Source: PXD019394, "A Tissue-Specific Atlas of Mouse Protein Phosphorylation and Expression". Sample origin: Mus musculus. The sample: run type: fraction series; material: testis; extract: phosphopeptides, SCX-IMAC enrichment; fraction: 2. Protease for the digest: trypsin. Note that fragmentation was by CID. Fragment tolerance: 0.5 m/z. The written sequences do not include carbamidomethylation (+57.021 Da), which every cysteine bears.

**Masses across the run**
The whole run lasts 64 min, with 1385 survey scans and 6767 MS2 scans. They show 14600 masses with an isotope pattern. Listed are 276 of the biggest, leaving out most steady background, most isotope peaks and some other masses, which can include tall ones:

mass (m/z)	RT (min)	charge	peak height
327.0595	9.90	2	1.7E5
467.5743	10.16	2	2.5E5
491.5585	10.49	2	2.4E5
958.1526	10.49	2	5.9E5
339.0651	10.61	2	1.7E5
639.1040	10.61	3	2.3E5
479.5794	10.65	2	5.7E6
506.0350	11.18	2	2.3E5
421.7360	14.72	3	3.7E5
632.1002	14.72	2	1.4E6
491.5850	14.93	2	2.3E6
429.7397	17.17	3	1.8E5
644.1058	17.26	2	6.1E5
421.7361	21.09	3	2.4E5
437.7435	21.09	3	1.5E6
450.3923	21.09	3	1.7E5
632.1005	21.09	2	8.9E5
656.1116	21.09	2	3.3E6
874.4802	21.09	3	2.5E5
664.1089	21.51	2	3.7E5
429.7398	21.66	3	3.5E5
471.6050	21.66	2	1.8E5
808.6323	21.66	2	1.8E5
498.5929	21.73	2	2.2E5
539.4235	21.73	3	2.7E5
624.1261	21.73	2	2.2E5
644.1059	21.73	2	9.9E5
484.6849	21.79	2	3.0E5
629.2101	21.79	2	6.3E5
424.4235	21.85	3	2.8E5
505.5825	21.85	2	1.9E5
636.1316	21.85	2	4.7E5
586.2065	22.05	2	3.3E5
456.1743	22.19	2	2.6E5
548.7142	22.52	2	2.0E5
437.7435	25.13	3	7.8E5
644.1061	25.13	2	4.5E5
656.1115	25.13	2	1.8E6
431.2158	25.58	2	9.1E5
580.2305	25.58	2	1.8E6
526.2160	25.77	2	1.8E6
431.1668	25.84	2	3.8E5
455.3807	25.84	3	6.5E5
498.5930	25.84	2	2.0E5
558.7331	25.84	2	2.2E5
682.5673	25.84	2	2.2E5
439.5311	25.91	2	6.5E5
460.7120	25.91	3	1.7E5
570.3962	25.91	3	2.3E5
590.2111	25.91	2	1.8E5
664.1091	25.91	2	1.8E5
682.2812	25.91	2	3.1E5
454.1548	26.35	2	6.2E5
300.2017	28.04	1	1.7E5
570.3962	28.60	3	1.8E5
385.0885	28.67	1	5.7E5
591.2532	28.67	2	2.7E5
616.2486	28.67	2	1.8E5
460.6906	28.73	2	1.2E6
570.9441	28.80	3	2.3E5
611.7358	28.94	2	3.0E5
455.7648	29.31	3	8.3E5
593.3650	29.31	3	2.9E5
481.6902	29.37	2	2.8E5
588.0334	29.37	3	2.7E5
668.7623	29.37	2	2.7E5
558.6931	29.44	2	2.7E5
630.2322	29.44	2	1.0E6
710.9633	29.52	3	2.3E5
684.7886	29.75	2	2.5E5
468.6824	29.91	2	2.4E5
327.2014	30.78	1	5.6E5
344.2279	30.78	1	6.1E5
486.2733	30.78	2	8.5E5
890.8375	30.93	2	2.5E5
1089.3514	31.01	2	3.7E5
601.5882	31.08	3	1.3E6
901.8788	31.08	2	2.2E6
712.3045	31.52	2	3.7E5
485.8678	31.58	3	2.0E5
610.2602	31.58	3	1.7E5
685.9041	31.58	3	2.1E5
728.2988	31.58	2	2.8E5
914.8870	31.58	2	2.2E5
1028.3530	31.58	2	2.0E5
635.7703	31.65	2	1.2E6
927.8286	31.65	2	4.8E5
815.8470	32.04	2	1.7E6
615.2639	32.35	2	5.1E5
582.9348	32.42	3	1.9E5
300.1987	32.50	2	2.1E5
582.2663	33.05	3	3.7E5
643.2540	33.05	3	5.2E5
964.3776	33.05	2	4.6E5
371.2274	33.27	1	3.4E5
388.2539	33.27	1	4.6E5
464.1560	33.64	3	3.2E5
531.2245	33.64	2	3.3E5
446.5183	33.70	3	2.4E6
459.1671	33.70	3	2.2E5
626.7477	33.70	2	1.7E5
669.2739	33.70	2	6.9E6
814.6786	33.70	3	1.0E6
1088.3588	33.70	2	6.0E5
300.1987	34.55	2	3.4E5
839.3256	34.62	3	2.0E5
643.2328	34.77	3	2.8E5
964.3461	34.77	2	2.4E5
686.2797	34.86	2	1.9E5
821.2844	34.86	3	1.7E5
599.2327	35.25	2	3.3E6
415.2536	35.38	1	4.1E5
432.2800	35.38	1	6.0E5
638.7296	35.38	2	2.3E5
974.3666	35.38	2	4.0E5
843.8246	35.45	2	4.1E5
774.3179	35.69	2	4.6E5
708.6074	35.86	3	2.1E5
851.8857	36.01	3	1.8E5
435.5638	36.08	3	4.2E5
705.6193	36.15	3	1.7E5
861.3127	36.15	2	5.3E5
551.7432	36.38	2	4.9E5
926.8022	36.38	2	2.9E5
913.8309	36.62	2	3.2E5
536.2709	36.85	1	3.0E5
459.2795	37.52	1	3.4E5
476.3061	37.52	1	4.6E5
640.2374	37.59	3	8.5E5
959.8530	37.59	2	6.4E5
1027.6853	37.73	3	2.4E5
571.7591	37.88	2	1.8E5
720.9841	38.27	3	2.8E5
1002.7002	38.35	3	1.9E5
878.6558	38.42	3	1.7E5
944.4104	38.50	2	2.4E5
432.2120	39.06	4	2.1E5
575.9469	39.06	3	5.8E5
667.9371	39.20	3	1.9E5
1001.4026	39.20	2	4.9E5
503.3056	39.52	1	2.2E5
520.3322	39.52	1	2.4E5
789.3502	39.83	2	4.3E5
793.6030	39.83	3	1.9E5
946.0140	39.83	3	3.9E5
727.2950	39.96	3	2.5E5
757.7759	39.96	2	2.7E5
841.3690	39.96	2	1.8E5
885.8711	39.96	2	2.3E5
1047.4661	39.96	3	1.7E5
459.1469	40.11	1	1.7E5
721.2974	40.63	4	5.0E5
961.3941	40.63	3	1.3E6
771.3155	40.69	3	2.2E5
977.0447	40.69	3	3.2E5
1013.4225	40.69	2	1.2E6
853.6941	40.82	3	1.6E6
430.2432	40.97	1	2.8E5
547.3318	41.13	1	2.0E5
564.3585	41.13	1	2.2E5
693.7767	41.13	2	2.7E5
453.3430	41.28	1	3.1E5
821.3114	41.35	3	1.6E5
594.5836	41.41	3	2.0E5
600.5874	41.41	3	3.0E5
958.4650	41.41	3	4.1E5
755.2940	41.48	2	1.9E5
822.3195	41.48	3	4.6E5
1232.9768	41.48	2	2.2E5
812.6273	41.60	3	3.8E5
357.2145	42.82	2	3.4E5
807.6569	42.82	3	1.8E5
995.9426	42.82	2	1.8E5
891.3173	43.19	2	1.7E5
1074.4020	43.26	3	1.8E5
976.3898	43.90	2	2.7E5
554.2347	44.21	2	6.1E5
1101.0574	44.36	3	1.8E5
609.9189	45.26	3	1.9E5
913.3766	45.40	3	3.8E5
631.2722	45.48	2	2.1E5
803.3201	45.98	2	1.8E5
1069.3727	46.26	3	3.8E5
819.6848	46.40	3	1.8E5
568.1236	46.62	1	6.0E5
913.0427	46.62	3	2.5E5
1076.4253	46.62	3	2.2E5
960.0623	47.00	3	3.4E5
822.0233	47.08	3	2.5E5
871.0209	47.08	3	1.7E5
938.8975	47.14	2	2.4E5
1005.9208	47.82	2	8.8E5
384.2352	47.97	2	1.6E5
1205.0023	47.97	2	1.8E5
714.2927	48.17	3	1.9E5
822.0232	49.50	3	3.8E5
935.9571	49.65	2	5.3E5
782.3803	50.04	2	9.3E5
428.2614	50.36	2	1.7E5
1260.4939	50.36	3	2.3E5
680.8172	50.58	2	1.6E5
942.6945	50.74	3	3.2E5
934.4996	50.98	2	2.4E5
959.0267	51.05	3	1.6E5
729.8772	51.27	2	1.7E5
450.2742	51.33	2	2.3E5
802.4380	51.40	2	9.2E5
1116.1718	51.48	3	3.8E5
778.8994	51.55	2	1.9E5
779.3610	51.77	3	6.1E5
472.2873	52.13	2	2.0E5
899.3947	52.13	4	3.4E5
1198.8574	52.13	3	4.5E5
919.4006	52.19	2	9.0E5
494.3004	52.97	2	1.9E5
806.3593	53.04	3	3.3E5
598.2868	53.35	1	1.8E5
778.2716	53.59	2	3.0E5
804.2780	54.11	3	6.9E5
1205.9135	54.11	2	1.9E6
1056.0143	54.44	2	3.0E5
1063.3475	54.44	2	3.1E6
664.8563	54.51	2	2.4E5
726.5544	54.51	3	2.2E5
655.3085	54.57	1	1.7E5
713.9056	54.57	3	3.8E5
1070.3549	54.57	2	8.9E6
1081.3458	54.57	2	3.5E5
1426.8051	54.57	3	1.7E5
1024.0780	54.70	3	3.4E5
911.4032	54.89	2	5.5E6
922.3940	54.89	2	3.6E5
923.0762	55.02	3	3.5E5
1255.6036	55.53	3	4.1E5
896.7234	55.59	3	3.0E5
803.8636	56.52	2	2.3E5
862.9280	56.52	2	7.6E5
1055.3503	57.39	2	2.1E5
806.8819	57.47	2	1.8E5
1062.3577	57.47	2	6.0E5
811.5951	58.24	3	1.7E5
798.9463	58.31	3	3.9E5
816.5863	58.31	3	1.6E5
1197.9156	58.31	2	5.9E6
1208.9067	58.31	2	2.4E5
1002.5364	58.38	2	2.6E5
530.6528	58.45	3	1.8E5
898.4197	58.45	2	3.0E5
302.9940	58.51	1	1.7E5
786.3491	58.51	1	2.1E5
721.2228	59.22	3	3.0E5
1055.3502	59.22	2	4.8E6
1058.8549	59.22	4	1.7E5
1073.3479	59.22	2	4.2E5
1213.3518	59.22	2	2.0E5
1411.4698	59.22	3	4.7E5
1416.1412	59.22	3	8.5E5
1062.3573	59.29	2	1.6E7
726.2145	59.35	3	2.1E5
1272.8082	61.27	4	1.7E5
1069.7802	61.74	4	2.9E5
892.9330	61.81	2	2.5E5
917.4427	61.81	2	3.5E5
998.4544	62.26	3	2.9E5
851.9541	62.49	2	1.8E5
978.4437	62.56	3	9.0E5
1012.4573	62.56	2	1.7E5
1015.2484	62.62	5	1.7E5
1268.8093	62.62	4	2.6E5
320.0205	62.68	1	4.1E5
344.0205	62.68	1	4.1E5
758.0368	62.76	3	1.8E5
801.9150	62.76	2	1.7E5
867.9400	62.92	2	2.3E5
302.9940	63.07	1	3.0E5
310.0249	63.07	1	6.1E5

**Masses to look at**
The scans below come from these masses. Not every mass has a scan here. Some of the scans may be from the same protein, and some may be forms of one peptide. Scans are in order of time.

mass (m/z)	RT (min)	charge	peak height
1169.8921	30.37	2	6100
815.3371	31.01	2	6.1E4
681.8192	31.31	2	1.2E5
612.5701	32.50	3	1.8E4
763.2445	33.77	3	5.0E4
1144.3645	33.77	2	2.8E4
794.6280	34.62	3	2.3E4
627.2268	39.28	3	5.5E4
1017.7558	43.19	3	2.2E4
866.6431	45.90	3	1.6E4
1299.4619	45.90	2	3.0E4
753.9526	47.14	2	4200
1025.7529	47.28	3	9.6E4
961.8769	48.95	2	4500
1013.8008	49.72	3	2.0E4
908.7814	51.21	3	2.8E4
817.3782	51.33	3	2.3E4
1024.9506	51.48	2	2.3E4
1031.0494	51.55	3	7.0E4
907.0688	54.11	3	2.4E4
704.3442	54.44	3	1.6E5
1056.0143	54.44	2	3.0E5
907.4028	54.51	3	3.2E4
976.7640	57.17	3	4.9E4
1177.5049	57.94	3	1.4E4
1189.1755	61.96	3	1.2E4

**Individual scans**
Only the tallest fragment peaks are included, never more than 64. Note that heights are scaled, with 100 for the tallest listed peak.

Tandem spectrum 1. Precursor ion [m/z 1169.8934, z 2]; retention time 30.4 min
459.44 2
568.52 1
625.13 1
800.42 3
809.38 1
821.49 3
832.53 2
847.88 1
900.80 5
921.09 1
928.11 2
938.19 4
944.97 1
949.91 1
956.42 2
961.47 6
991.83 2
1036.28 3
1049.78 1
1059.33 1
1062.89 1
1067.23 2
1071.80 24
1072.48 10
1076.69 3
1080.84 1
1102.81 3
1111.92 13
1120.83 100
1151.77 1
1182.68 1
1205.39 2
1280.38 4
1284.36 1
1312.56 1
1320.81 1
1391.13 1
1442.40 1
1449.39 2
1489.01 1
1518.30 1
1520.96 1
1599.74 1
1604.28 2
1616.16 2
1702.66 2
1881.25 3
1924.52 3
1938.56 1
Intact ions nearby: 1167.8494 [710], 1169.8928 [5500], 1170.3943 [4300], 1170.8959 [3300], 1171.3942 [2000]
Possible identities:
1) (pyro)-QEAES(ph)DS(ph)EDEDEEEDVGKR - 99%
Marked peaks: y4 (459.44) | y8 (961.47) | y9 (1076.69) | y10 (1205.39) | y15-98^2 (900.80) | b6-98 (625.13) | b9-98 (1036.28) | b11-98 (1280.38) | b17-98 (1938.56) | parent-98^2 (1120.83)

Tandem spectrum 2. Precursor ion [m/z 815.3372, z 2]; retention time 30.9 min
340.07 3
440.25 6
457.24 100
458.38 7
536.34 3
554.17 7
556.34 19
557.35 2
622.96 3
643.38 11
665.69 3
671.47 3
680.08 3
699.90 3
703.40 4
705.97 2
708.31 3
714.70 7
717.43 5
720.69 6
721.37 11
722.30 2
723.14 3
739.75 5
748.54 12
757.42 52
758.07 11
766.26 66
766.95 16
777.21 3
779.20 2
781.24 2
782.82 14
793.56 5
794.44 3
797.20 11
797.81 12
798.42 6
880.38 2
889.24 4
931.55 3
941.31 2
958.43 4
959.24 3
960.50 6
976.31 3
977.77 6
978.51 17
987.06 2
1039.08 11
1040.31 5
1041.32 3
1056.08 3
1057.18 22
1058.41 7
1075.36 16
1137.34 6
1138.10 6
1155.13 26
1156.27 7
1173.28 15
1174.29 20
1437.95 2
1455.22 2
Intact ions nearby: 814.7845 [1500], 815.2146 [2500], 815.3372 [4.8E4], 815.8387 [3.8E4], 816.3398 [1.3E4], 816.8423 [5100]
Possible identities:
1) NSSS(ph)PVS(ph)PASVPGQR - 35%
2) NSSS(ph)PVSPAS(ph)VPGQR - 25%
3) NSSSPVS(ph)PAS(ph)VPGQR - 20%
4) NSS(ph)SPVS(ph)PASVPGQR - 5%
Marked peaks, assuming the first: y4 (457.24) | y5 (556.34) | y6 (643.38) | y9 (978.51) | y12^2 (671.47) | y4-17 (440.25) | y9-98 (880.38) | y9-18 (960.50) | b6-98 (554.17) | b7-98 (721.37) | b9-98 (889.24) | b10-98 (976.31) | b11-98 (1075.36) | parent-98^2 (766.26) | y4 M+1 (458.38) | y5 M+1 (557.35) | b7-98 M+1 (722.30)

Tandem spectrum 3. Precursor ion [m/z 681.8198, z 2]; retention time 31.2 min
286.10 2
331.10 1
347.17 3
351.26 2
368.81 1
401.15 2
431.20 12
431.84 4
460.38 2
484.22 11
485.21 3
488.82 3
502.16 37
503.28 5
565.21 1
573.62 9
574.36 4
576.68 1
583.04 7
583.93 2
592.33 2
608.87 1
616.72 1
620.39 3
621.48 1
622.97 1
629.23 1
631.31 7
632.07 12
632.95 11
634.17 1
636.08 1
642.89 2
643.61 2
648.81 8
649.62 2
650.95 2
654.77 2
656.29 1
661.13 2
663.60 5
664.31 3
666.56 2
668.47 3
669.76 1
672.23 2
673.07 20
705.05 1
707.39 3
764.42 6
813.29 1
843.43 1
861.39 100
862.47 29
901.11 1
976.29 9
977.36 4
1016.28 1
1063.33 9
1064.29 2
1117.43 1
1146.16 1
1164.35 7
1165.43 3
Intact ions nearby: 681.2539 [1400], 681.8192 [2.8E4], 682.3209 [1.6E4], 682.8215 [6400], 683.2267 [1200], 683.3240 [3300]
Possible identities:
1) TPTSDPGSCLTAR - 99%
Marked peaks: y3 (347.17) | y4 (460.38) | y5 (620.39) | y6 (707.39) | y7 (764.42) | y8 (861.39) | y8^2 (431.20) | y9 (976.29) | y9^2 (488.82) | y10 (1063.33) | y11 (1164.35) | y12^2 (631.31) | b5 (502.16) | y11-18^2 (573.62) | b5-18 (484.22) | parent-18^2 (673.07) | b5-18 M+1 (485.21) | b5 M+1 (503.28) | y5 M+1 (621.48) | y8 M+1 (862.47) | y9 M+1 (977.36) | y10 M+1 (1064.29) | y11 M+1 (1165.43)

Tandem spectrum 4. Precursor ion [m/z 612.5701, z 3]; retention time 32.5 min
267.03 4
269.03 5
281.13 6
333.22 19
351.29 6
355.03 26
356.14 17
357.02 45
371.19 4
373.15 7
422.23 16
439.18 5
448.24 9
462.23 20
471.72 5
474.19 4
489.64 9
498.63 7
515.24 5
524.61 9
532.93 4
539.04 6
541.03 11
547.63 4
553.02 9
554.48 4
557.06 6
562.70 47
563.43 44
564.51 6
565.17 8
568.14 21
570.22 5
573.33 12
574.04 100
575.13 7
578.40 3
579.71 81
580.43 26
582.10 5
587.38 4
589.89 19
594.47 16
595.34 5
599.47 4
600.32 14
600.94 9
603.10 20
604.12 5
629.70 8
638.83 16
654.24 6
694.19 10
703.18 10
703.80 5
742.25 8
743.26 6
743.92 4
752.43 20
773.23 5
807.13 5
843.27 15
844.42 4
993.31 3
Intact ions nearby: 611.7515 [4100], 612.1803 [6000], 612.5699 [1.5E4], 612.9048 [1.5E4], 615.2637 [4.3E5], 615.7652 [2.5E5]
Possible identities:
1) S(ph)RTAS(ph)GSSVTS(ph)LEGTR - 40%
2) SRT(ph)AS(ph)GSSVTS(ph)LEGTR - 25%
3) S(ph)RTASGS(ph)SVTS(ph)LEGTR - 10%
4) S(ph)RT(ph)ASGSSVTS(ph)LEGTR - 10%
Marked peaks, assuming the first: y3 (333.22) | y4 (462.23) | y6 (742.25) | y7 (843.27) | y7^2 (422.23) | y8^2 (471.72) | y9^2 (515.24) | y11^2 (587.38) | b7 (807.13) | b9 (993.31) | b13^2 (752.43) | y7-98^2 (373.15) | b5-98 (565.17) | b7-98^2 (355.03) | b10-98^2 (498.63) | b12-98^2 (638.83) | b6-17 or b13-98^2 (703.18) | parent-98^3 (579.71)

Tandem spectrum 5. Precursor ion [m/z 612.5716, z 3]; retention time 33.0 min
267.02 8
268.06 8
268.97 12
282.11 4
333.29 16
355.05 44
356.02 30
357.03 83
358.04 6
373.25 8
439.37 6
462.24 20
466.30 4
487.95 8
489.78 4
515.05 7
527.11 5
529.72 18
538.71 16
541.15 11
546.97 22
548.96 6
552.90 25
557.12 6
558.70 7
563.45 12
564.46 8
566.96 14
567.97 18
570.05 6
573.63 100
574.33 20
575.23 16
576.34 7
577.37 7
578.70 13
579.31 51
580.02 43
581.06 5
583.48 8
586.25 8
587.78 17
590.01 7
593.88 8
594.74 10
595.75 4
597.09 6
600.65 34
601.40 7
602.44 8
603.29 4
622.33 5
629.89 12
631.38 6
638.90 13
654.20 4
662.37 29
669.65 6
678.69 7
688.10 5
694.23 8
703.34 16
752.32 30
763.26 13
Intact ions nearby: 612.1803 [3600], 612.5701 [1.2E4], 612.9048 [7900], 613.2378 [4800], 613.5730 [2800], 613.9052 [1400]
Possible identities:
1) S(ph)RTASGS(ph)S(ph)VTSLEGTR - 25%
2) SRTAS(ph)GS(ph)S(ph)VTSLEGTR - 15%
3) S(ph)RTAS(ph)GSS(ph)VTSLEGTR - 10%
4) SRT(ph)ASGS(ph)S(ph)VTSLEGTR - 10%
Marked peaks, assuming the first: y3 (333.29) | y4 (462.24) | y6 (662.37) | y7 (763.26) | b10^2 (587.78) | b11^2 (631.38) | b13^2 (752.32) | y9-98^2 (466.30) | b7-98^2 (355.05) | b10-98^2 (538.71) | b12-98^2 (638.90) | b13-98^2 (703.34) | parent-98^3 (580.02)

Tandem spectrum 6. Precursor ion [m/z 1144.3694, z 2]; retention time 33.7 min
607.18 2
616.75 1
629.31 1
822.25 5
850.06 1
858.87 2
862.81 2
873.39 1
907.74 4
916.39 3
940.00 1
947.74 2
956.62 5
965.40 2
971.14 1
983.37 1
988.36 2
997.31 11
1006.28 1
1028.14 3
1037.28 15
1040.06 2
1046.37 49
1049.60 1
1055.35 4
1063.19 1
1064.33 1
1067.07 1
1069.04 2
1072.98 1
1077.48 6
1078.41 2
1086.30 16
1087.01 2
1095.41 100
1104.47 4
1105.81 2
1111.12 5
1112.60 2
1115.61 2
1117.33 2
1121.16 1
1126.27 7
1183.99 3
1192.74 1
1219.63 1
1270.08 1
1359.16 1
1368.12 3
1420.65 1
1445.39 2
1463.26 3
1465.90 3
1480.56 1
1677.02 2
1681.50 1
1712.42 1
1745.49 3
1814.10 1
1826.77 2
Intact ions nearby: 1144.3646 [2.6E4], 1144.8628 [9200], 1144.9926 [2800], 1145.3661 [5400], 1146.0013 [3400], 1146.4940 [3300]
Possible identities:
1) LFDS(ph)S(ph)DDEDS(ph)DSKEDSTR - 90%
2) LFDS(ph)S(ph)DDEDSDS(ph)KEDSTR - 5%
Marked peaks, assuming the first: y7 (822.25) | y9 (1104.47) | y12 (1463.26) | y14 (1745.49) | y15^2 (956.62) | b9 (1183.99) | y9-98 (1006.28) | y15-98^2 (907.74) | y15-18^2 (947.74) | y16-98^2 (965.40) | b8-98 (971.14) | b11-98 (1368.12) | b14-98 (1712.42) | b9-98 or y9-18 (1086.30) | parent-98^2 (1095.41)

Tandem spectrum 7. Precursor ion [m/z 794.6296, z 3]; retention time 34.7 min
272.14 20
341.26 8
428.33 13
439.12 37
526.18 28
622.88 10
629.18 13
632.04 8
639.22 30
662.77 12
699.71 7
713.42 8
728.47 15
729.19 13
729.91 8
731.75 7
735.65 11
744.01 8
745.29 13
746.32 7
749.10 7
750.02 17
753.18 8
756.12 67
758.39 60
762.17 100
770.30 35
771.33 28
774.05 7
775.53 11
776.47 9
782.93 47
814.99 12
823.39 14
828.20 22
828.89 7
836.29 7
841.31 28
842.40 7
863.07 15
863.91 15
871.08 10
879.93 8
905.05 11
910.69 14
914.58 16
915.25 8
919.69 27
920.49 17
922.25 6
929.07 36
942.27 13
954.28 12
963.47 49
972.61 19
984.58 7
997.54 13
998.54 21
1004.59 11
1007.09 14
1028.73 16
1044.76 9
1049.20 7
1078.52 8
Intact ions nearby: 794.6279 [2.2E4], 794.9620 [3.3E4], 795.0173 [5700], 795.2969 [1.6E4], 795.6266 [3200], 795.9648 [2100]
Possible identities:
1) ASS(ph)PHS(ph)PPGAGSSCTAMISS(ph)PR - 45%
2) ASS(ph)PHSPPGAGS(ph)SCTAMISS(ph)PR - 10%
3) AS(ph)SPHS(ph)PPGAGSSCTAMISS(ph)PR - 10%
4) ASS(ph)PHSPPGAGSS(ph)CTAMISS(ph)PR - 5%
Marked peaks, assuming the first: y2 (272.14) | y3 (439.12) | y4 (526.18) | y5 (639.22) | y6 (770.30) | y7 (841.31) | y8 (942.27) | y14^2 (731.75) | y16^2 (828.20) | y19^2 (1028.73) | b10 (1049.20) | b18^2 (929.07) | b19^2 (972.61) | y6-17 (753.18) | b6-98 (629.18) | b18-98^2 (879.93) | b19-18^2 (963.47) | b20-98^2 (1007.09) | parent-98^3 (762.17) | y7 M+1 (842.40)

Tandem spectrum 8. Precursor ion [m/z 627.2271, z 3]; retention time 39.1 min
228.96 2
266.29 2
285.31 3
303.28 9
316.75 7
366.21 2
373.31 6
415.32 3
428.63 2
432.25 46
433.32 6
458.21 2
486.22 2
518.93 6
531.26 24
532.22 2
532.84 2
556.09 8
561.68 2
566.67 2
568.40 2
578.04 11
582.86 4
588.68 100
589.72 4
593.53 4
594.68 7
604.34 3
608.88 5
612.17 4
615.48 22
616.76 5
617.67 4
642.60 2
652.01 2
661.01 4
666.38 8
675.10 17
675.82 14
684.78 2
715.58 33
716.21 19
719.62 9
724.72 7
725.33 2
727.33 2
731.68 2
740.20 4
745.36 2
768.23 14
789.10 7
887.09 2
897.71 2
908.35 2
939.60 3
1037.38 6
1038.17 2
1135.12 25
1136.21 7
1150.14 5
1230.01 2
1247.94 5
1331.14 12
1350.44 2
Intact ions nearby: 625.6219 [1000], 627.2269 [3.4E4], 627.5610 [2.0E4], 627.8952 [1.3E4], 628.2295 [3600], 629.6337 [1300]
Possible identities:
1) YYS(ph)DS(ph)DDELTVEQR - 50%
2) Y(ph)YSDS(ph)DDELTVEQR - 15%
3) Y(ph)YS(ph)DSDDELTVEQR - 15%
4) YY(ph)SDS(ph)DDELTVEQR - 10%
Marked peaks, assuming the first: y2 (303.28) | y3 (432.25) | y4 (531.26) | y4^2 (266.29) | y5^2 (316.75) | y6 (745.36) | y6^2 (373.31) | b8 (1135.12) | b8^2 (568.40) | b10^2 (675.10) | b11^2 (724.72) | y6-18 (727.33) | y12-18^2 (768.23) | b7-98 (908.35) | b8-98 (1037.38) | b10-18^2 (666.38) | b11-98 (1350.44) | b11-18^2 (715.58) | b12-98^2 (740.20) | b9-18^2 or y5-17 (615.48) | y3 M+1 (433.32) | y4 M+1 (532.22) | b8 M+1 (1136.21)

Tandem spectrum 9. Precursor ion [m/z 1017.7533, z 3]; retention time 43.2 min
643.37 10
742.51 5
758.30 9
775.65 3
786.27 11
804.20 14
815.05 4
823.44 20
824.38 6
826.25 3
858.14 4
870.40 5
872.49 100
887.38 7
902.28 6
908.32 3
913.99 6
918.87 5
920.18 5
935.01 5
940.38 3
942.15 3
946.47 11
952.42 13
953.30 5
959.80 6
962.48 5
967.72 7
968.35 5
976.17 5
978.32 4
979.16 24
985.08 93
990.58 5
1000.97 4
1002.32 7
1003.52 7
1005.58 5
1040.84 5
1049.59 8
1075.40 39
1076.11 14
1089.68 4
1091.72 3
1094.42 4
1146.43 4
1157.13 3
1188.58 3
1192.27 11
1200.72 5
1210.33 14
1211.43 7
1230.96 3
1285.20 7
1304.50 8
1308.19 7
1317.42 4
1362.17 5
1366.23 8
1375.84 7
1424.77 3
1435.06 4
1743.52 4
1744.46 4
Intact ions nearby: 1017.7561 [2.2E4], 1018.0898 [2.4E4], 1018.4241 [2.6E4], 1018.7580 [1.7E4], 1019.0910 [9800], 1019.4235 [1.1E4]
Possible identities:
1) EAQDKS(ph)YPQT(ph)PPPS(ph)PSVDEPNMLVGK - 75%
2) EAQDKSY(ph)PQT(ph)PPPS(ph)PSVDEPNMLVGK - 10%
Marked peaks, assuming the first: y7 (758.30) | y8 (887.38) | y9 (1002.32) | y11 (1188.58) | y12^2 (643.37) | y16 (1743.52) | y16^2 (872.49) | y19^2 (1075.40) | y20^2 (1157.13) | y22^2 (1304.50) | y23^2 (1362.17) | b7 (902.28) | b10 (1308.19) | y17-98^2 (913.99) | b7-98 (804.20) | b10-98 (1210.33) | y16-98^2 or y15^2 (823.44) | b23-18^2 or b23-17^2 (1366.23) | parent-98^3 (985.08) | b10-98 M+1 (1211.43) | y16 M+1 (1744.46)

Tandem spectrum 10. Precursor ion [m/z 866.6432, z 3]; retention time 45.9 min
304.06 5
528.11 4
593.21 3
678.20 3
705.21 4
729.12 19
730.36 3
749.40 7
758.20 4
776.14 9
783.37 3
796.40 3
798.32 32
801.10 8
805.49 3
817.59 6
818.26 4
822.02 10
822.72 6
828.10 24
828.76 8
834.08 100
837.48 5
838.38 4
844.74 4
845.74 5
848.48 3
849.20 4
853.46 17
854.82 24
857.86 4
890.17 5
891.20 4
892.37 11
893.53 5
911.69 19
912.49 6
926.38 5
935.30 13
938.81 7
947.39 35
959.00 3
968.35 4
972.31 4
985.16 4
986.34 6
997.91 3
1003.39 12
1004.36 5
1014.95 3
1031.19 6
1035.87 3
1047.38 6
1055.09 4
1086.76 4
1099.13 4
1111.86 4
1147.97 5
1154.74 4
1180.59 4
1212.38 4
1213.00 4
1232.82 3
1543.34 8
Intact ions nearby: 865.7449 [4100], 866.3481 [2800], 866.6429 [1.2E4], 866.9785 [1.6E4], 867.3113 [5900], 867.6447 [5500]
Possible identities:
1) EMDESLANLS(ph)EDEYYS(ph)EEER - 85%
2) EMDESLANLS(ph)EDEYY(ph)SEEER - 10%
Marked peaks, assuming the first: y2 (304.06) | y5 (729.12) | y6 (892.37) | y7^2 (528.11) | y11^2 (798.32) | y12^2 (854.82) | y13^2 (911.69) | y14^2 (947.39) | y16^2 (1047.38) | y17^2 (1111.86) | b6 (705.21) | b7 (776.14) | b8 (890.17) | b9 (1003.39) | b13 (1543.34) | b14^2 (853.46) | b15^2 (935.30) | b18^2 (1147.97) | b19^2 (1212.38) | y11-98^2 (749.40) | b7-18 (758.20) | b9-17 (986.34) | parent-98^3 (834.08) | y6 M+1 (893.53) | b9 M+1 (1004.36)

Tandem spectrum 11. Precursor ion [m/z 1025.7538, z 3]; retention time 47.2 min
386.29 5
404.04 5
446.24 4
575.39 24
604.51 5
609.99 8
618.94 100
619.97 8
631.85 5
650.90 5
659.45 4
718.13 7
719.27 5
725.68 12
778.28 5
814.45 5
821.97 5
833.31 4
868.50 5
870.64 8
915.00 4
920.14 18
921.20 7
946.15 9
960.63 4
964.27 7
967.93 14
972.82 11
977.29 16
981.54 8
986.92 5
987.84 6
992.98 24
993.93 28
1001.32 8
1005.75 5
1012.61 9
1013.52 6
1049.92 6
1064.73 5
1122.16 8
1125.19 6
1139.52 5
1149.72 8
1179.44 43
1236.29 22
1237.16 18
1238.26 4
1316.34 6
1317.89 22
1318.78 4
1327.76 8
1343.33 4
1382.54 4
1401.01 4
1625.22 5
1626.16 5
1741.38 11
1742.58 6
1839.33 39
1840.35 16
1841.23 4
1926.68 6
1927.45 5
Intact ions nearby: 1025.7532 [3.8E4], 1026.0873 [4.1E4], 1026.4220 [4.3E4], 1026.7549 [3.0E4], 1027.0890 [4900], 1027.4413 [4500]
Possible identities:
1) AIQEYIDLS(ph)S(ph)DTEDVSPNCSSTVQEK - 40%
2) AIQEYIDLSS(ph)DT(ph)EDVSPNCSSTVQEK - 30%
3) AIQEYIDLS(ph)SDT(ph)EDVSPNCSSTVQEK - 15%
Marked peaks, assuming the first: y3 (404.04) | y7 (778.28) | y10^2 (575.39) | y11^2 (618.94) | y13^2 (725.68) | y17^2 (981.54) | y19^2 (1122.16) | y20^2 (1179.44) | y22^2 (1317.89) | b6 (718.13) | b7 (833.31) | b8 (946.15) | b13 (1625.22) | b14^2 (870.64) | b15 (1839.33) | b17^2 (1012.61) | y17-18^2 (972.82) | b15-98 (1741.38) | b15^2 or y8-18 (920.14) | y11 or b21^2 (1236.29) | parent-98^3 (992.98) | b13 M+1 (1626.16) | b15-98 M+1 (1742.58) | b15 M+1 (1840.35)

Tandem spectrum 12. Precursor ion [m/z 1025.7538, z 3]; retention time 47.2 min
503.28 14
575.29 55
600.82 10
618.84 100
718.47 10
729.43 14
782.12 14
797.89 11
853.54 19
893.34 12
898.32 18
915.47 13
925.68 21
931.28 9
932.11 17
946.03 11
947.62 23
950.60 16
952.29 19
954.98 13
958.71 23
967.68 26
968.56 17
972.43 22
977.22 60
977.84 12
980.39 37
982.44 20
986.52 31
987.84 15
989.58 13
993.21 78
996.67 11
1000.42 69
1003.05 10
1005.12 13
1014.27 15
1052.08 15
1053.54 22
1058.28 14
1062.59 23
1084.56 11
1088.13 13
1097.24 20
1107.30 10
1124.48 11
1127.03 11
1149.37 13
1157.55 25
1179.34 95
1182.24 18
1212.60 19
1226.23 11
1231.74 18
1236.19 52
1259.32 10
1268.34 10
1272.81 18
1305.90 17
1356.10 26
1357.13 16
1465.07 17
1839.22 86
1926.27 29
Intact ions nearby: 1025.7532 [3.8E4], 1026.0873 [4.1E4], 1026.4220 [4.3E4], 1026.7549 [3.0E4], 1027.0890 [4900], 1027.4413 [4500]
Possible identities:
1) AIQEYIDLS(ph)S(ph)DTEDVSPNCSSTVQEK - 40%
2) AIQEYIDLS(ph)SDT(ph)EDVSPNCSSTVQEK - 20%
3) AIQEYIDLSS(ph)DT(ph)EDVSPNCSSTVQEK - 15%
4) AIQEYIDLS(ph)SDTEDVS(ph)PNCSSTVQEK - 5%
Marked peaks, assuming the first: y9 (1052.08) | y10^2 (575.29) | y11^2 (618.84) | y16^2 (898.32) | y20^2 (1179.34) | b8 (946.03) | b15 (1839.22) | b16 (1926.27) | b25^2 (1465.07) | y22-98^2 (1268.34) | b10-98 (1182.24) | b17-18^2 (1003.05) | b19^2 or y10 (1149.37) | y11 or b21^2 (1236.19) | parent-98^3 (993.21)

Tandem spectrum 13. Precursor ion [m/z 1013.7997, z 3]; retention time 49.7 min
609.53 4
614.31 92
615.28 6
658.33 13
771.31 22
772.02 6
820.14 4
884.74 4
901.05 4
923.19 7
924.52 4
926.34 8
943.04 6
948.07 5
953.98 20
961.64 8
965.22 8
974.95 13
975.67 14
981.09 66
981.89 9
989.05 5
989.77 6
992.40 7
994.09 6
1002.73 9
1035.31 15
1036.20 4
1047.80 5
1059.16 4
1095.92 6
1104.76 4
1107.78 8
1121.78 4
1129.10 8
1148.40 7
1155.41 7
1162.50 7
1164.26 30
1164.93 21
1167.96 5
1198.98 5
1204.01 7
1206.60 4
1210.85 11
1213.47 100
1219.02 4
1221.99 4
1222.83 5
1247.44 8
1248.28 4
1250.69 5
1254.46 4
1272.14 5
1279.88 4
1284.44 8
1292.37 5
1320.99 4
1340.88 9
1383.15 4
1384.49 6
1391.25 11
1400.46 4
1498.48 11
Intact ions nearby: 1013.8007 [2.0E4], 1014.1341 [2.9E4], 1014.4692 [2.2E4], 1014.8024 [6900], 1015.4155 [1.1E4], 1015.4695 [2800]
Possible identities:
1) GLTTVFSGSGQPAS(ph)QPES(ph)PQPLVSPAPSR - 90%
Marked peaks: y6 (614.31) | y11 (1148.40) | y12^2 (658.33) | y14^2 (771.31) | y18^2 (1002.73) | y23^2 (1210.85) | y24^2 (1284.44) | b11 (1035.31) | b15 (1498.48) | b21^2 (1107.78) | b23^2 (1213.47) | b15-98 (1400.46) | b23-98^2 (1164.93) | y18-98^2 or y17^2 (953.98) | b26^2 or b27-98^2 (1340.88) | parent-98^3 (981.09) | y6 M+1 (615.28) | b11 M+1 (1036.20)

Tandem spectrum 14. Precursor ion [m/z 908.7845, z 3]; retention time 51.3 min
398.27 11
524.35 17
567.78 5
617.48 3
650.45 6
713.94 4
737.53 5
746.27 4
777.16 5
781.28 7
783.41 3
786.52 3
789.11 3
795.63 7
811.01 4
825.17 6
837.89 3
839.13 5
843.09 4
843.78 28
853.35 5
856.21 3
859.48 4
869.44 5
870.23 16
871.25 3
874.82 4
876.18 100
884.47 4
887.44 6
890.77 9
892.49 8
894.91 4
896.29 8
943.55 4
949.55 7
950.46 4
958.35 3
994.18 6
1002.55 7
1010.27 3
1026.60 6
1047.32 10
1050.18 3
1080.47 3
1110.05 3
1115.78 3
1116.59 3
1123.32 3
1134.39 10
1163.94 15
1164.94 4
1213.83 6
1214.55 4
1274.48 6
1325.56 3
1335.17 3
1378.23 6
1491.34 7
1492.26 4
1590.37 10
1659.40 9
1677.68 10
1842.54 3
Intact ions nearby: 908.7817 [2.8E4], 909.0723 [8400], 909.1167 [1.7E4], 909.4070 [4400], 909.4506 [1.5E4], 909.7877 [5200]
Possible identities:
1) TPVPAVS(ph)PGS(ph)PEVLVSPPQVVEPPGK - 80%
2) T(ph)PVPAVSPGS(ph)PEVLVSPPQVVEPPGK - 5%
Marked peaks, assuming the first: y4 (398.27) | y8 (853.35) | y10 (1047.32) | y10^2 (524.35) | y11 (1134.39) | y11^2 (567.78) | y20^2 (1080.47) | y23^2 (1213.83) | b13 (1378.23) | b14 (1491.34) | b14^2 (746.27) | b15 (1590.37) | b15^2 (795.63) | b16 (1677.68) | b22^2 (1163.94) | b16-18 (1659.40) | parent-98^3 (876.18) | b14 M+1 (1492.26)

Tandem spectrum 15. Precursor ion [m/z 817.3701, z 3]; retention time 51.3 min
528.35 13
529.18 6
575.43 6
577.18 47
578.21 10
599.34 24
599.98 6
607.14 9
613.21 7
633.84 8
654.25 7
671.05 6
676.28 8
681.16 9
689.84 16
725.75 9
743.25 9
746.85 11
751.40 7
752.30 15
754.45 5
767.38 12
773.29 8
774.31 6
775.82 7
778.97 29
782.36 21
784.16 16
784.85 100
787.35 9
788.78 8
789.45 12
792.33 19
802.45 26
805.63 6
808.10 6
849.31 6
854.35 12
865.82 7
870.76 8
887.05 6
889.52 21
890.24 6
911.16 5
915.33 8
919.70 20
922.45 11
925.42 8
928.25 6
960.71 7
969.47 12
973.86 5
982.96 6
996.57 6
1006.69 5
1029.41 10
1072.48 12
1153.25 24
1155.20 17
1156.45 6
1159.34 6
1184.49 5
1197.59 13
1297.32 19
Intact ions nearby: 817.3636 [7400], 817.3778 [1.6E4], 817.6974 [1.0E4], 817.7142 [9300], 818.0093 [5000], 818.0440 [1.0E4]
Possible identities:
1) TRT(ph)PAS(ph)INAT(ph)PANINLADLTR - 60%
2) T(ph)RT(ph)PASINAT(ph)PANINLADLTR - 20%
3) T(ph)RTPAS(ph)INAT(ph)PANINLADLTR - 15%
Marked peaks, assuming the first: y5 (575.43) | y7 (802.45) | y8 (915.33) | y9 (1029.41) | y11 (1197.59) | y11^2 (599.34) | y12^2 (689.84) | y13^2 (725.75) | y14^2 (782.36) | y16^2 (922.45) | y18^2 (1006.69) | b5 (607.14) | b9 (1072.48) | b17^2 (973.86) | b7-98 (789.45) | b14-98^2 (775.82) | b16-98^2 (889.52) | parent-98^3 (784.85)

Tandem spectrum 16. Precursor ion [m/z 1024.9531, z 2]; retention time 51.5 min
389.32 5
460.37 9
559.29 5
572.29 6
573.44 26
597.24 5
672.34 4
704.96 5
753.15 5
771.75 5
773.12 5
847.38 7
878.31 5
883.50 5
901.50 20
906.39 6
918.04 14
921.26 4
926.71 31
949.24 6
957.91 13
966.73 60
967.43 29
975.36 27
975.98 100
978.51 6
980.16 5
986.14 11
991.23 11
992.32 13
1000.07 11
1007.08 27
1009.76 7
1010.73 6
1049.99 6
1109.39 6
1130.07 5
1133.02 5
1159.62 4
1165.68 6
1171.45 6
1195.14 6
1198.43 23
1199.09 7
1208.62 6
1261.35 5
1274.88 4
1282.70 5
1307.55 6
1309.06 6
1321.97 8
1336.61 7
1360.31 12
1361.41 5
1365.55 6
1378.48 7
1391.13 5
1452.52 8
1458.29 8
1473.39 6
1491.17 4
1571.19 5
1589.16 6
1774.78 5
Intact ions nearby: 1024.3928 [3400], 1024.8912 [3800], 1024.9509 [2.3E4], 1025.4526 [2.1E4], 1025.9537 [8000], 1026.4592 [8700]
Possible identities:
1) ASVGS(ph)DSS(ph)PAEQTVLATLR - 55%
2) AS(ph)VGSDSS(ph)PAEQTVLATLR - 25%
3) ASVGSDS(ph)S(ph)PAEQTVLATLR - 10%
4) ASVGS(ph)DS(ph)SPAEQTVLATLR - 5%
Marked peaks, assuming the first: y3 (389.32) | y4 (460.37) | y5 (573.44) | y6 (672.34) | y8 (901.50) | y11 (1198.43) | y12 (1365.55) | b6 (597.24) | y8-18 (883.50) | y16-17 (1774.78) | y16-98^2 (847.38) | b8-98 (753.15) | b10-98 (921.26) | b13-17 (1360.31) | b14-98 (1378.48) | a10 (991.23) | parent-98^2 (975.98) | b13-17 M+1 (1361.41)

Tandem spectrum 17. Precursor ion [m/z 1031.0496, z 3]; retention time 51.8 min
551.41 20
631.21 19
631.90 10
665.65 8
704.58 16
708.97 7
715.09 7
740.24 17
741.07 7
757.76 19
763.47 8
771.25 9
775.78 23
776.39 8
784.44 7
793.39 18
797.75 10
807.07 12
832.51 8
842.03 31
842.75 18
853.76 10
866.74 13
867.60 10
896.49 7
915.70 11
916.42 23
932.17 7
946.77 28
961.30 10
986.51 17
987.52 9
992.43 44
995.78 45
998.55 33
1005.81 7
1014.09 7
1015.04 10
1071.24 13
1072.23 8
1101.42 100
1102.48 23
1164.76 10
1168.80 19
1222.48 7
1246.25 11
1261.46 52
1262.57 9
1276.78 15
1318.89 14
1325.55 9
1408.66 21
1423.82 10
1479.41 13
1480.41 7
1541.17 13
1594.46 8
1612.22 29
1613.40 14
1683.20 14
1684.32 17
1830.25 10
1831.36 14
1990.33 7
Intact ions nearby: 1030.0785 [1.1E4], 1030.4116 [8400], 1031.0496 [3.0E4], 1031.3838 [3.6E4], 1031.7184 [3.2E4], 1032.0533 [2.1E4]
Possible identities:
1) ATDS(ph)HS(ph)DS(ph)EEELAAFCPQLDDSTVAR - 40%
2) AT(ph)DSHS(ph)DS(ph)EEELAAFCPQLDDSTVAR - 25%
3) AT(ph)DS(ph)HSDS(ph)EEELAAFCPQLDDSTVAR - 20%
4) AT(ph)DS(ph)HS(ph)DSEEELAAFCPQLDDSTVAR - 10%
Marked peaks, assuming the first: y7 (763.47) | y10 (1101.42) | y10^2 (551.41) | y11 (1261.46) | y12 (1408.66) | y13 (1479.41) | y13^2 (740.24) | y14^2 (775.78) | y15^2 (832.51) | y17^2 (961.30) | y22^2 (1318.89) | b11^2 (715.09) | b12 (1541.17) | b12^2 (771.25) | b13 (1612.22) | b13^2 (807.07) | b14 (1683.20) | b14^2 (842.03) | b15 (1830.25) | b15^2 (915.70) | b16 (1990.33) | b16^2 (995.78) | b19^2 (1164.76) | b20^2 (1222.48) | b24^2 (1423.82) | b11-98^2 (665.65) | b13-18 (1594.46) | b13-98^2 (757.76) | b13-18^2 (797.75) | b14-98^2 (793.39) | b15-98^2 (866.74) | b16-98^2 (946.77) | y6-17 or y11^2 (631.21) | y9-18 or b16-18^2 (986.51) | parent-98^3 (998.55) | y10 M+1 (1102.48) | y11 M+1 (1262.57) | y13 M+1 (1480.41) | b13 M+1 (1613.40) | b14 M+1 (1684.32) | b15 M+1 (1831.36)

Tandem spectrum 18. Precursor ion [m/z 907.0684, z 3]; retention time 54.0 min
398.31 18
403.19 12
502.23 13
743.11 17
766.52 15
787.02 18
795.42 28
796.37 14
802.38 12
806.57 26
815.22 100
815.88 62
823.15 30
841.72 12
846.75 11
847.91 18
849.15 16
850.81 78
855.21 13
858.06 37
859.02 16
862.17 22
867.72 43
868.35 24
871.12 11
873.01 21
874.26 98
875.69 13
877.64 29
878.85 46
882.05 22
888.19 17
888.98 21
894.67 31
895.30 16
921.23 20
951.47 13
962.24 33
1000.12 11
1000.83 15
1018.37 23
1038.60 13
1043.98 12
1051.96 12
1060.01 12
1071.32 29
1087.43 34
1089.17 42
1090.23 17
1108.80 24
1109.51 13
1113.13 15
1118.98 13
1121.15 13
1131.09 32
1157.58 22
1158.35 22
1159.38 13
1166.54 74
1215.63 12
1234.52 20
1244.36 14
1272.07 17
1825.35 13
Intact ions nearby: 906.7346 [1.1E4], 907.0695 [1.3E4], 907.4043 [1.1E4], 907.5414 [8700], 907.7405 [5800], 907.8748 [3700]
Possible identities:
1) VDTAASSSWLAGSCS(ph)PVS(ph)PPVVDLR with an M+1 precursor - 75%
2) VDTAASSSWLAGS(ph)CSPVS(ph)PPVVDLR with an M+1 precursor - 15%
3) VDTAASSSWLAGS(ph)CS(ph)PVSPPVVDLR with an M+1 precursor - 10%
Marked peaks, assuming the first: y3 (403.19) | y4 (502.23) | y7 (795.42) | y7^2 (398.31) | y8 (962.24) | y12^2 (743.11) | y13^2 (787.02) | y14^2 (815.22) | y15^2 (850.81) | y17^2 (1000.83) | y18^2 (1043.98) | y19^2 (1087.43) | y20^2 (1131.09) | y21^2 (1166.54) | b10 (1018.37) | b11 (1089.17) | b17^2 (878.85) | b21^2 (1108.80) | y15-18^2 (841.72) | y17-98^2 (951.47) | y19-98^2 (1038.60) | b11-18 (1071.32) | b21-98^2 (1060.01) | b22-98^2 (1109.51) | y10 or b22^2 (1158.35) | parent-98^3 (874.26) | y7 M+1 (796.37) | b11 M+1 (1090.23)

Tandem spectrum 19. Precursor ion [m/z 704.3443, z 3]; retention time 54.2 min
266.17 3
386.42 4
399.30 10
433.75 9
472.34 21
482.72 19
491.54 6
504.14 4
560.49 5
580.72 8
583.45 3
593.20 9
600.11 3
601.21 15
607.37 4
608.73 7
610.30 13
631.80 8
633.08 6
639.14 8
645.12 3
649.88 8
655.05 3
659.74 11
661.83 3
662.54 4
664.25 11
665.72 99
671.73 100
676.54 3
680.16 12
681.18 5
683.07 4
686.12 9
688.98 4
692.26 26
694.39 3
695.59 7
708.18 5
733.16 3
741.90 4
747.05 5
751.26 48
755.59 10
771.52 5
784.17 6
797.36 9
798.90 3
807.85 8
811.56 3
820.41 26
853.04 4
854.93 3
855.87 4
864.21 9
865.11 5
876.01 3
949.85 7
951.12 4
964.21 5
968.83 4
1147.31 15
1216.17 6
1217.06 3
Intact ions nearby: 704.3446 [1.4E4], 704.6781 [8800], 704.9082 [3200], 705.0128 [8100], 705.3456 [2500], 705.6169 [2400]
Possible identities:
1) LVGLNLSSS(ph)PVS(ph)PVESPLR - 90%
Marked peaks: y4 (472.34) | y5 (601.21) | y7 (797.36) | y7^2 (399.30) | y8^2 (482.72) | y10^2 (580.72) | y11^2 (664.25) | y13^2 (751.26) | y14^2 (807.85) | y17^2 (949.85) | b6 (610.30) | b14^2 (755.59) | b15^2 (820.41) | b18^2 (968.83) | y8-98^2 (433.75) | b6-17 (593.20) | b12-98^2 (608.73) | b15-98^2 (771.52) | parent-98^3 (671.73)

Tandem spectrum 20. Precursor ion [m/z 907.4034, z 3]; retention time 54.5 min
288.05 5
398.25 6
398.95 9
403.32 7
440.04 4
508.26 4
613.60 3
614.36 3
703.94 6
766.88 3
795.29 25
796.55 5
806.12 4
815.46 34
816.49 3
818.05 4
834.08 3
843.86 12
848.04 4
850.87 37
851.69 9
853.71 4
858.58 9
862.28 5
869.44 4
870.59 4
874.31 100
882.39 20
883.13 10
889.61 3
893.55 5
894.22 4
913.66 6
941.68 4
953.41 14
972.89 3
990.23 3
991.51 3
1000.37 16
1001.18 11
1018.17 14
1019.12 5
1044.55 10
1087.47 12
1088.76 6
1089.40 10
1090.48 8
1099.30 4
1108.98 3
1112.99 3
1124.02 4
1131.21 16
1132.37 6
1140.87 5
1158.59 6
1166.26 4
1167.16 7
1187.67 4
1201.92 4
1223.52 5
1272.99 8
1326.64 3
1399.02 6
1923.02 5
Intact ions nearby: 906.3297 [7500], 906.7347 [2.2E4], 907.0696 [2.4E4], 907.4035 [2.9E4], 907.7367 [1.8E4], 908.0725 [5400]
Possible identities:
1) VDTAASSSWLAGS(ph)CS(ph)PVSPPVVDLR with an M+2 precursor - 55%
2) VDTAASSSWLAGSCS(ph)PVS(ph)PPVVDLR with an M+2 precursor - 30%
3) VDTAASSSWLAGS(ph)CSPVS(ph)PPVVDLR with an M+2 precursor - 10%
Marked peaks, assuming the first: y3 (403.32) | y7 (795.29) | y7^2 (398.25) | y8 (882.39) | y14^2 (815.46) | y15^2 (850.87) | y19^2 (1087.47) | y20^2 (1131.21) | y21^2 (1166.26) | y22^2 (1201.92) | b10 (1018.17) | b11 (1089.40) | b16^2 (869.44) | b21^2 (1108.98) | b22^2 (1158.59) | b24^2 (1272.99) | y16-98^2 (858.58) | y17-18^2 (991.51) | b5-18 (440.04) | b18-18^2 (953.41) | b24-98^2 (1223.52) | y17^2 or b10-18 (1000.37) | parent-98^3 (874.31) | b10 M+1 (1019.12) | b11 M+1 (1090.48)

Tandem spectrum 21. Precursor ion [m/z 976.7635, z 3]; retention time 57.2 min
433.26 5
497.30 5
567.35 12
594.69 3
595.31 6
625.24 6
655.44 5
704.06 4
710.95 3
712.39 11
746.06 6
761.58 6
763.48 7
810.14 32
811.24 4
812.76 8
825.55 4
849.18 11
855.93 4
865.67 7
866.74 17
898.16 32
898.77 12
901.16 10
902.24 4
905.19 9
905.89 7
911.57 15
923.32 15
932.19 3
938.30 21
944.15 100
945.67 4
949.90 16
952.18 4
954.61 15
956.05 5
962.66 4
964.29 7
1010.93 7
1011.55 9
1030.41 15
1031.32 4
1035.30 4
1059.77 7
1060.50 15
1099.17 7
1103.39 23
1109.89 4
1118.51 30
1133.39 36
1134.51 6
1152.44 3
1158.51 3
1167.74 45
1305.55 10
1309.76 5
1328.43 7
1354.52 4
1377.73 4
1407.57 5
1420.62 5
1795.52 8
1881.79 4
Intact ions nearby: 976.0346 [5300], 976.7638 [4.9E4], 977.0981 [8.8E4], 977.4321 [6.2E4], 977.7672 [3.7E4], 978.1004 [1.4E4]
Possible identities:
1) LHYT(ph)PPLQS(ph)PITDGDPLLGQS(ph)PWR - 70%
2) LHY(ph)TPPLQS(ph)PITDGDPLLGQS(ph)PWR - 10%
Marked peaks, assuming the first: y4 (625.24) | y6 (810.14) | y7 (923.32) | y9 (1133.39) | y9^2 (567.35) | y11 (1305.55) | y12 (1420.62) | y12^2 (710.95) | y13^2 (761.58) | y15^2 (866.74) | y16^2 (949.90) | y20^2 (1167.74) | b4 (595.31) | b8 (1030.41) | b11 (1407.57) | b13^2 (812.76) | b15 (1795.52) | b15^2 (898.77) | b18^2 (1059.77) | b20^2 (1152.44) | b23^2 (1377.73) | y7-18 (905.19) | y9-98 (1035.30) | y16-98^2 (901.16) | y19-18^2 (1109.89) | y20-18^2 (1158.51) | b4-98 (497.30) | b13-98^2 (763.48) | b15-98^2 (849.18) | b17-98^2 (954.61) | b18-98^2 (1010.93) | b20-98^2 (1103.39) | b23-98^2 (1328.43) | y6-98 or y13-98^2 (712.39) | parent-98^3 (944.15) | y6 M+1 (811.24) | b8 M+1 (1031.32) | y9 M+1 (1134.51)

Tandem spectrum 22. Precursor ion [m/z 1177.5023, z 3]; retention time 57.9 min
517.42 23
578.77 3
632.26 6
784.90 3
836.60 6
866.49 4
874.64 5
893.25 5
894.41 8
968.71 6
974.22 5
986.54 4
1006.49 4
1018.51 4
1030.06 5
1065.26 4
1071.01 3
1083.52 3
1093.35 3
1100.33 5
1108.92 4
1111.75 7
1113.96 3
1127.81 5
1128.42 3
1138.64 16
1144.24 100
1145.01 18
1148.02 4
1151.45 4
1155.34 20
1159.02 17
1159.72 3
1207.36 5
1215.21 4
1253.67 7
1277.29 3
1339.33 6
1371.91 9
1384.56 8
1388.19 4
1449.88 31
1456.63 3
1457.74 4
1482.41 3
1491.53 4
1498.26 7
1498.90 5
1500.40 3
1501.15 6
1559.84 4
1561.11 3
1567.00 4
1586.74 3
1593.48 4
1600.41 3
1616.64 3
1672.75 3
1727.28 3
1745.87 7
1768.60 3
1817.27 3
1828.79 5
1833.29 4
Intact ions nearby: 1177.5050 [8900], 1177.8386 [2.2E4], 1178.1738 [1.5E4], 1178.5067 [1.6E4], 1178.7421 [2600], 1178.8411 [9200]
Possible identities:
1) APSS(ph)DLDTDAEGDDFELLDQSELNQLDPASSR - 35%
2) APS(ph)SDLDTDAEGDDFELLDQSELNQLDPASSR - 35%
3) APSSDLDT(ph)DAEGDDFELLDQSELNQLDPASSR - 20%
Marked peaks, assuming the first: y5 (517.42) | y6 (632.26) | y14 (1559.84) | b15 (1616.64) | b18^2 (986.54) | b21^2 (1151.45) | b26^2 (1449.88)

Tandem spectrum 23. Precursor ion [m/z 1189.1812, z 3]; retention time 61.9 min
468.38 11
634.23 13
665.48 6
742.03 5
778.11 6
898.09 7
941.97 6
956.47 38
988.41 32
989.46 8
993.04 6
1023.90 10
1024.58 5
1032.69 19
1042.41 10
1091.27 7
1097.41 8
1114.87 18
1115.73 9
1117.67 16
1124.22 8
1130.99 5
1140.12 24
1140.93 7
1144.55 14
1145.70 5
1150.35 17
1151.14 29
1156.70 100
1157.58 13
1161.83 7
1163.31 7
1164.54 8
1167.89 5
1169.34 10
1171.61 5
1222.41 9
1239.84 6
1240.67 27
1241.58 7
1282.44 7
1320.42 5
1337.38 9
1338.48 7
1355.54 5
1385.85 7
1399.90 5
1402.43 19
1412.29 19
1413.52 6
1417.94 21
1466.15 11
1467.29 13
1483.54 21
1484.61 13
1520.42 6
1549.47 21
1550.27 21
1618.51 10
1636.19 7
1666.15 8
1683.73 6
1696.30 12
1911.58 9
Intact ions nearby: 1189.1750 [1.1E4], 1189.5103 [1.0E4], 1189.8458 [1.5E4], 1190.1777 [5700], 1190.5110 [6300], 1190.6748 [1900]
Possible identities:
1) LTPRPS(ph)PS(ph)PMIESTPMSIAGDAT(ph)PLLDEMDR - 45%
2) LT(ph)PRPSPS(ph)PMIESTPMSIAGDAT(ph)PLLDEMDR - 25%
3) LT(ph)PRPS(ph)PSPMIESTPMSIAGDAT(ph)PLLDEMDR - 5%
Marked peaks, assuming the first: y6 (778.11) | y8 (988.41) | y9 (1169.34) | y11 (1355.54) | y12 (1412.29) | y13 (1483.54) | y15 (1683.73) | y17 (1911.58) | y17^2 (956.47) | y21^2 (1171.61) | y25^2 (1417.94) | y27^2 (1549.47) | b4 (468.38) | b16^2 (941.97) | b18^2 (1042.41) | b30^2 (1696.30) | y10-18 (1222.41) | y28-18^2 (1618.51) | b6-98 (634.23) | b18-98^2 (993.04) | b22-98^2 (1150.35) | b26-98^2 (1402.43) | y20^2 or b21-98^2 (1114.87) | b23-98^2 or y10 (1240.67) | b11 or y11-18 (1337.38) | parent-98^3 (1156.70) | y8 M+1 (989.46) | y13 M+1 (1484.61)

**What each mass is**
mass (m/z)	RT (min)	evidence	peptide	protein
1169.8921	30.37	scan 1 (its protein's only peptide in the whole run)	(pyro)-QEAES(ph)DS(ph)EDEDEEEDVGKR	Mak16 (rests on one peptide)
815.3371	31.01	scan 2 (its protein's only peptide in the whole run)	NSSS(ph)PVS(ph)PASVPGQR (site uncertain)	Irf2bpl (rests on one peptide)
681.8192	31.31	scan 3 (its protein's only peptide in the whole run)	TPTSDPGSCLTAR	Gnl1 (rests on one peptide)
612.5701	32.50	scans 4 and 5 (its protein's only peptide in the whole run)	S(ph)RTAS(ph)GSSVTS(ph)LEGTR (only a guess)	Ndrg1, if the peptide is right (rests on one peptide)
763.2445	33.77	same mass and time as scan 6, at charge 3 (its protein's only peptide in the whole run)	LFDS(ph)S(ph)DDEDS(ph)DSKEDSTR (site uncertain)	Nol8 (rests on one peptide)
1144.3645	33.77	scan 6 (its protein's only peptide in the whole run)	LFDS(ph)S(ph)DDEDS(ph)DSKEDSTR (site uncertain)	Nol8 (rests on one peptide)
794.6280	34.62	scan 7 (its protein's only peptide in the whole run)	ASS(ph)PHS(ph)PPGAGSSCTAMISS(ph)PR (only a guess)	Magea10, if the peptide is right (rests on one peptide)
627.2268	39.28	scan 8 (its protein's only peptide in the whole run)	YYS(ph)DS(ph)DDELTVEQR (site uncertain)	Bod1l (rests on one peptide)
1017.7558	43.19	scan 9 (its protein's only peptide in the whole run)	EAQDKS(ph)YPQT(ph)PPPS(ph)PSVDEPNMLVGK (site uncertain)	Vps13d (rests on one peptide)
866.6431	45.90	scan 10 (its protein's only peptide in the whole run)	EMDESLANLS(ph)EDEYYS(ph)EEER (site uncertain)	Kdm1a (rests on one peptide)
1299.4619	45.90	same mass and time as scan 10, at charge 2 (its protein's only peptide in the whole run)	EMDESLANLS(ph)EDEYYS(ph)EEER (site uncertain)	Kdm1a (rests on one peptide)
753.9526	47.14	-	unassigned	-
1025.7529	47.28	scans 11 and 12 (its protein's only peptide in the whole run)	AIQEYIDLS(ph)S(ph)DTEDVSPNCSSTVQEK (site uncertain)	Smarcad1 (rests on one peptide)
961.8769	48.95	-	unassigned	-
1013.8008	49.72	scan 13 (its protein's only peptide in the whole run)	GLTTVFSGSGQPAS(ph)QPES(ph)PQPLVSPAPSR	Espn (rests on one peptide)
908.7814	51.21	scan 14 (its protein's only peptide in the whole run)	TPVPAVS(ph)PGS(ph)PEVLVSPPQVVEPPGK (site uncertain)	Iqck (rests on one peptide)
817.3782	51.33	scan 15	TRT(ph)PAS(ph)INAT(ph)PANINLADLTR (site uncertain)	Supt6h
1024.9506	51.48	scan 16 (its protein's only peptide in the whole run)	ASVGS(ph)DSS(ph)PAEQTVLATLR (site uncertain)	Shcbp1l (rests on one peptide)
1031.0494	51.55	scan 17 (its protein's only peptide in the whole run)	ATDS(ph)HS(ph)DS(ph)EEELAAFCPQLDDSTVAR (site uncertain)	Retreg3 (rests on one peptide)
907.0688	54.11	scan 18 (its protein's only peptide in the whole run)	VDTAASSSWLAGSCS(ph)PVS(ph)PPVVDLR with an M+1 precursor (site uncertain)	Ibtk (rests on one peptide)
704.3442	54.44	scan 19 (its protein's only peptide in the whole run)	LVGLNLSSS(ph)PVS(ph)PVESPLR	Spice1 (rests on one peptide)
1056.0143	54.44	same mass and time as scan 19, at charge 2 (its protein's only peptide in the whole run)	LVGLNLSSS(ph)PVS(ph)PVESPLR	Spice1 (rests on one peptide)
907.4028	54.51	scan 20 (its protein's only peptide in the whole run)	VDTAASSSWLAGS(ph)CS(ph)PVSPPVVDLR with an M+2 precursor (site uncertain)	Ibtk (rests on one peptide)
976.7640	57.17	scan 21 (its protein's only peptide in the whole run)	LHYT(ph)PPLQS(ph)PITDGDPLLGQS(ph)PWR (uncertain)	Lin9, if the peptide is right (rests on one peptide)
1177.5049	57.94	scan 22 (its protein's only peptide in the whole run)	APSS(ph)DLDTDAEGDDFELLDQSELNQLDPASSR (site uncertain)	Retreg3 (rests on one peptide)
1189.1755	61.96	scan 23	LTPRPS(ph)PS(ph)PMIESTPMSIAGDAT(ph)PLLDEMDR (only a guess)	Supt6h, if the peptide is right

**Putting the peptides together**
- Scans 17 and 22: 2 peptides of Reticulophagy regulator 3 (Retreg3, Q9CQV4). These scans cover residues 253-278 and 433-464 of its 466 residues.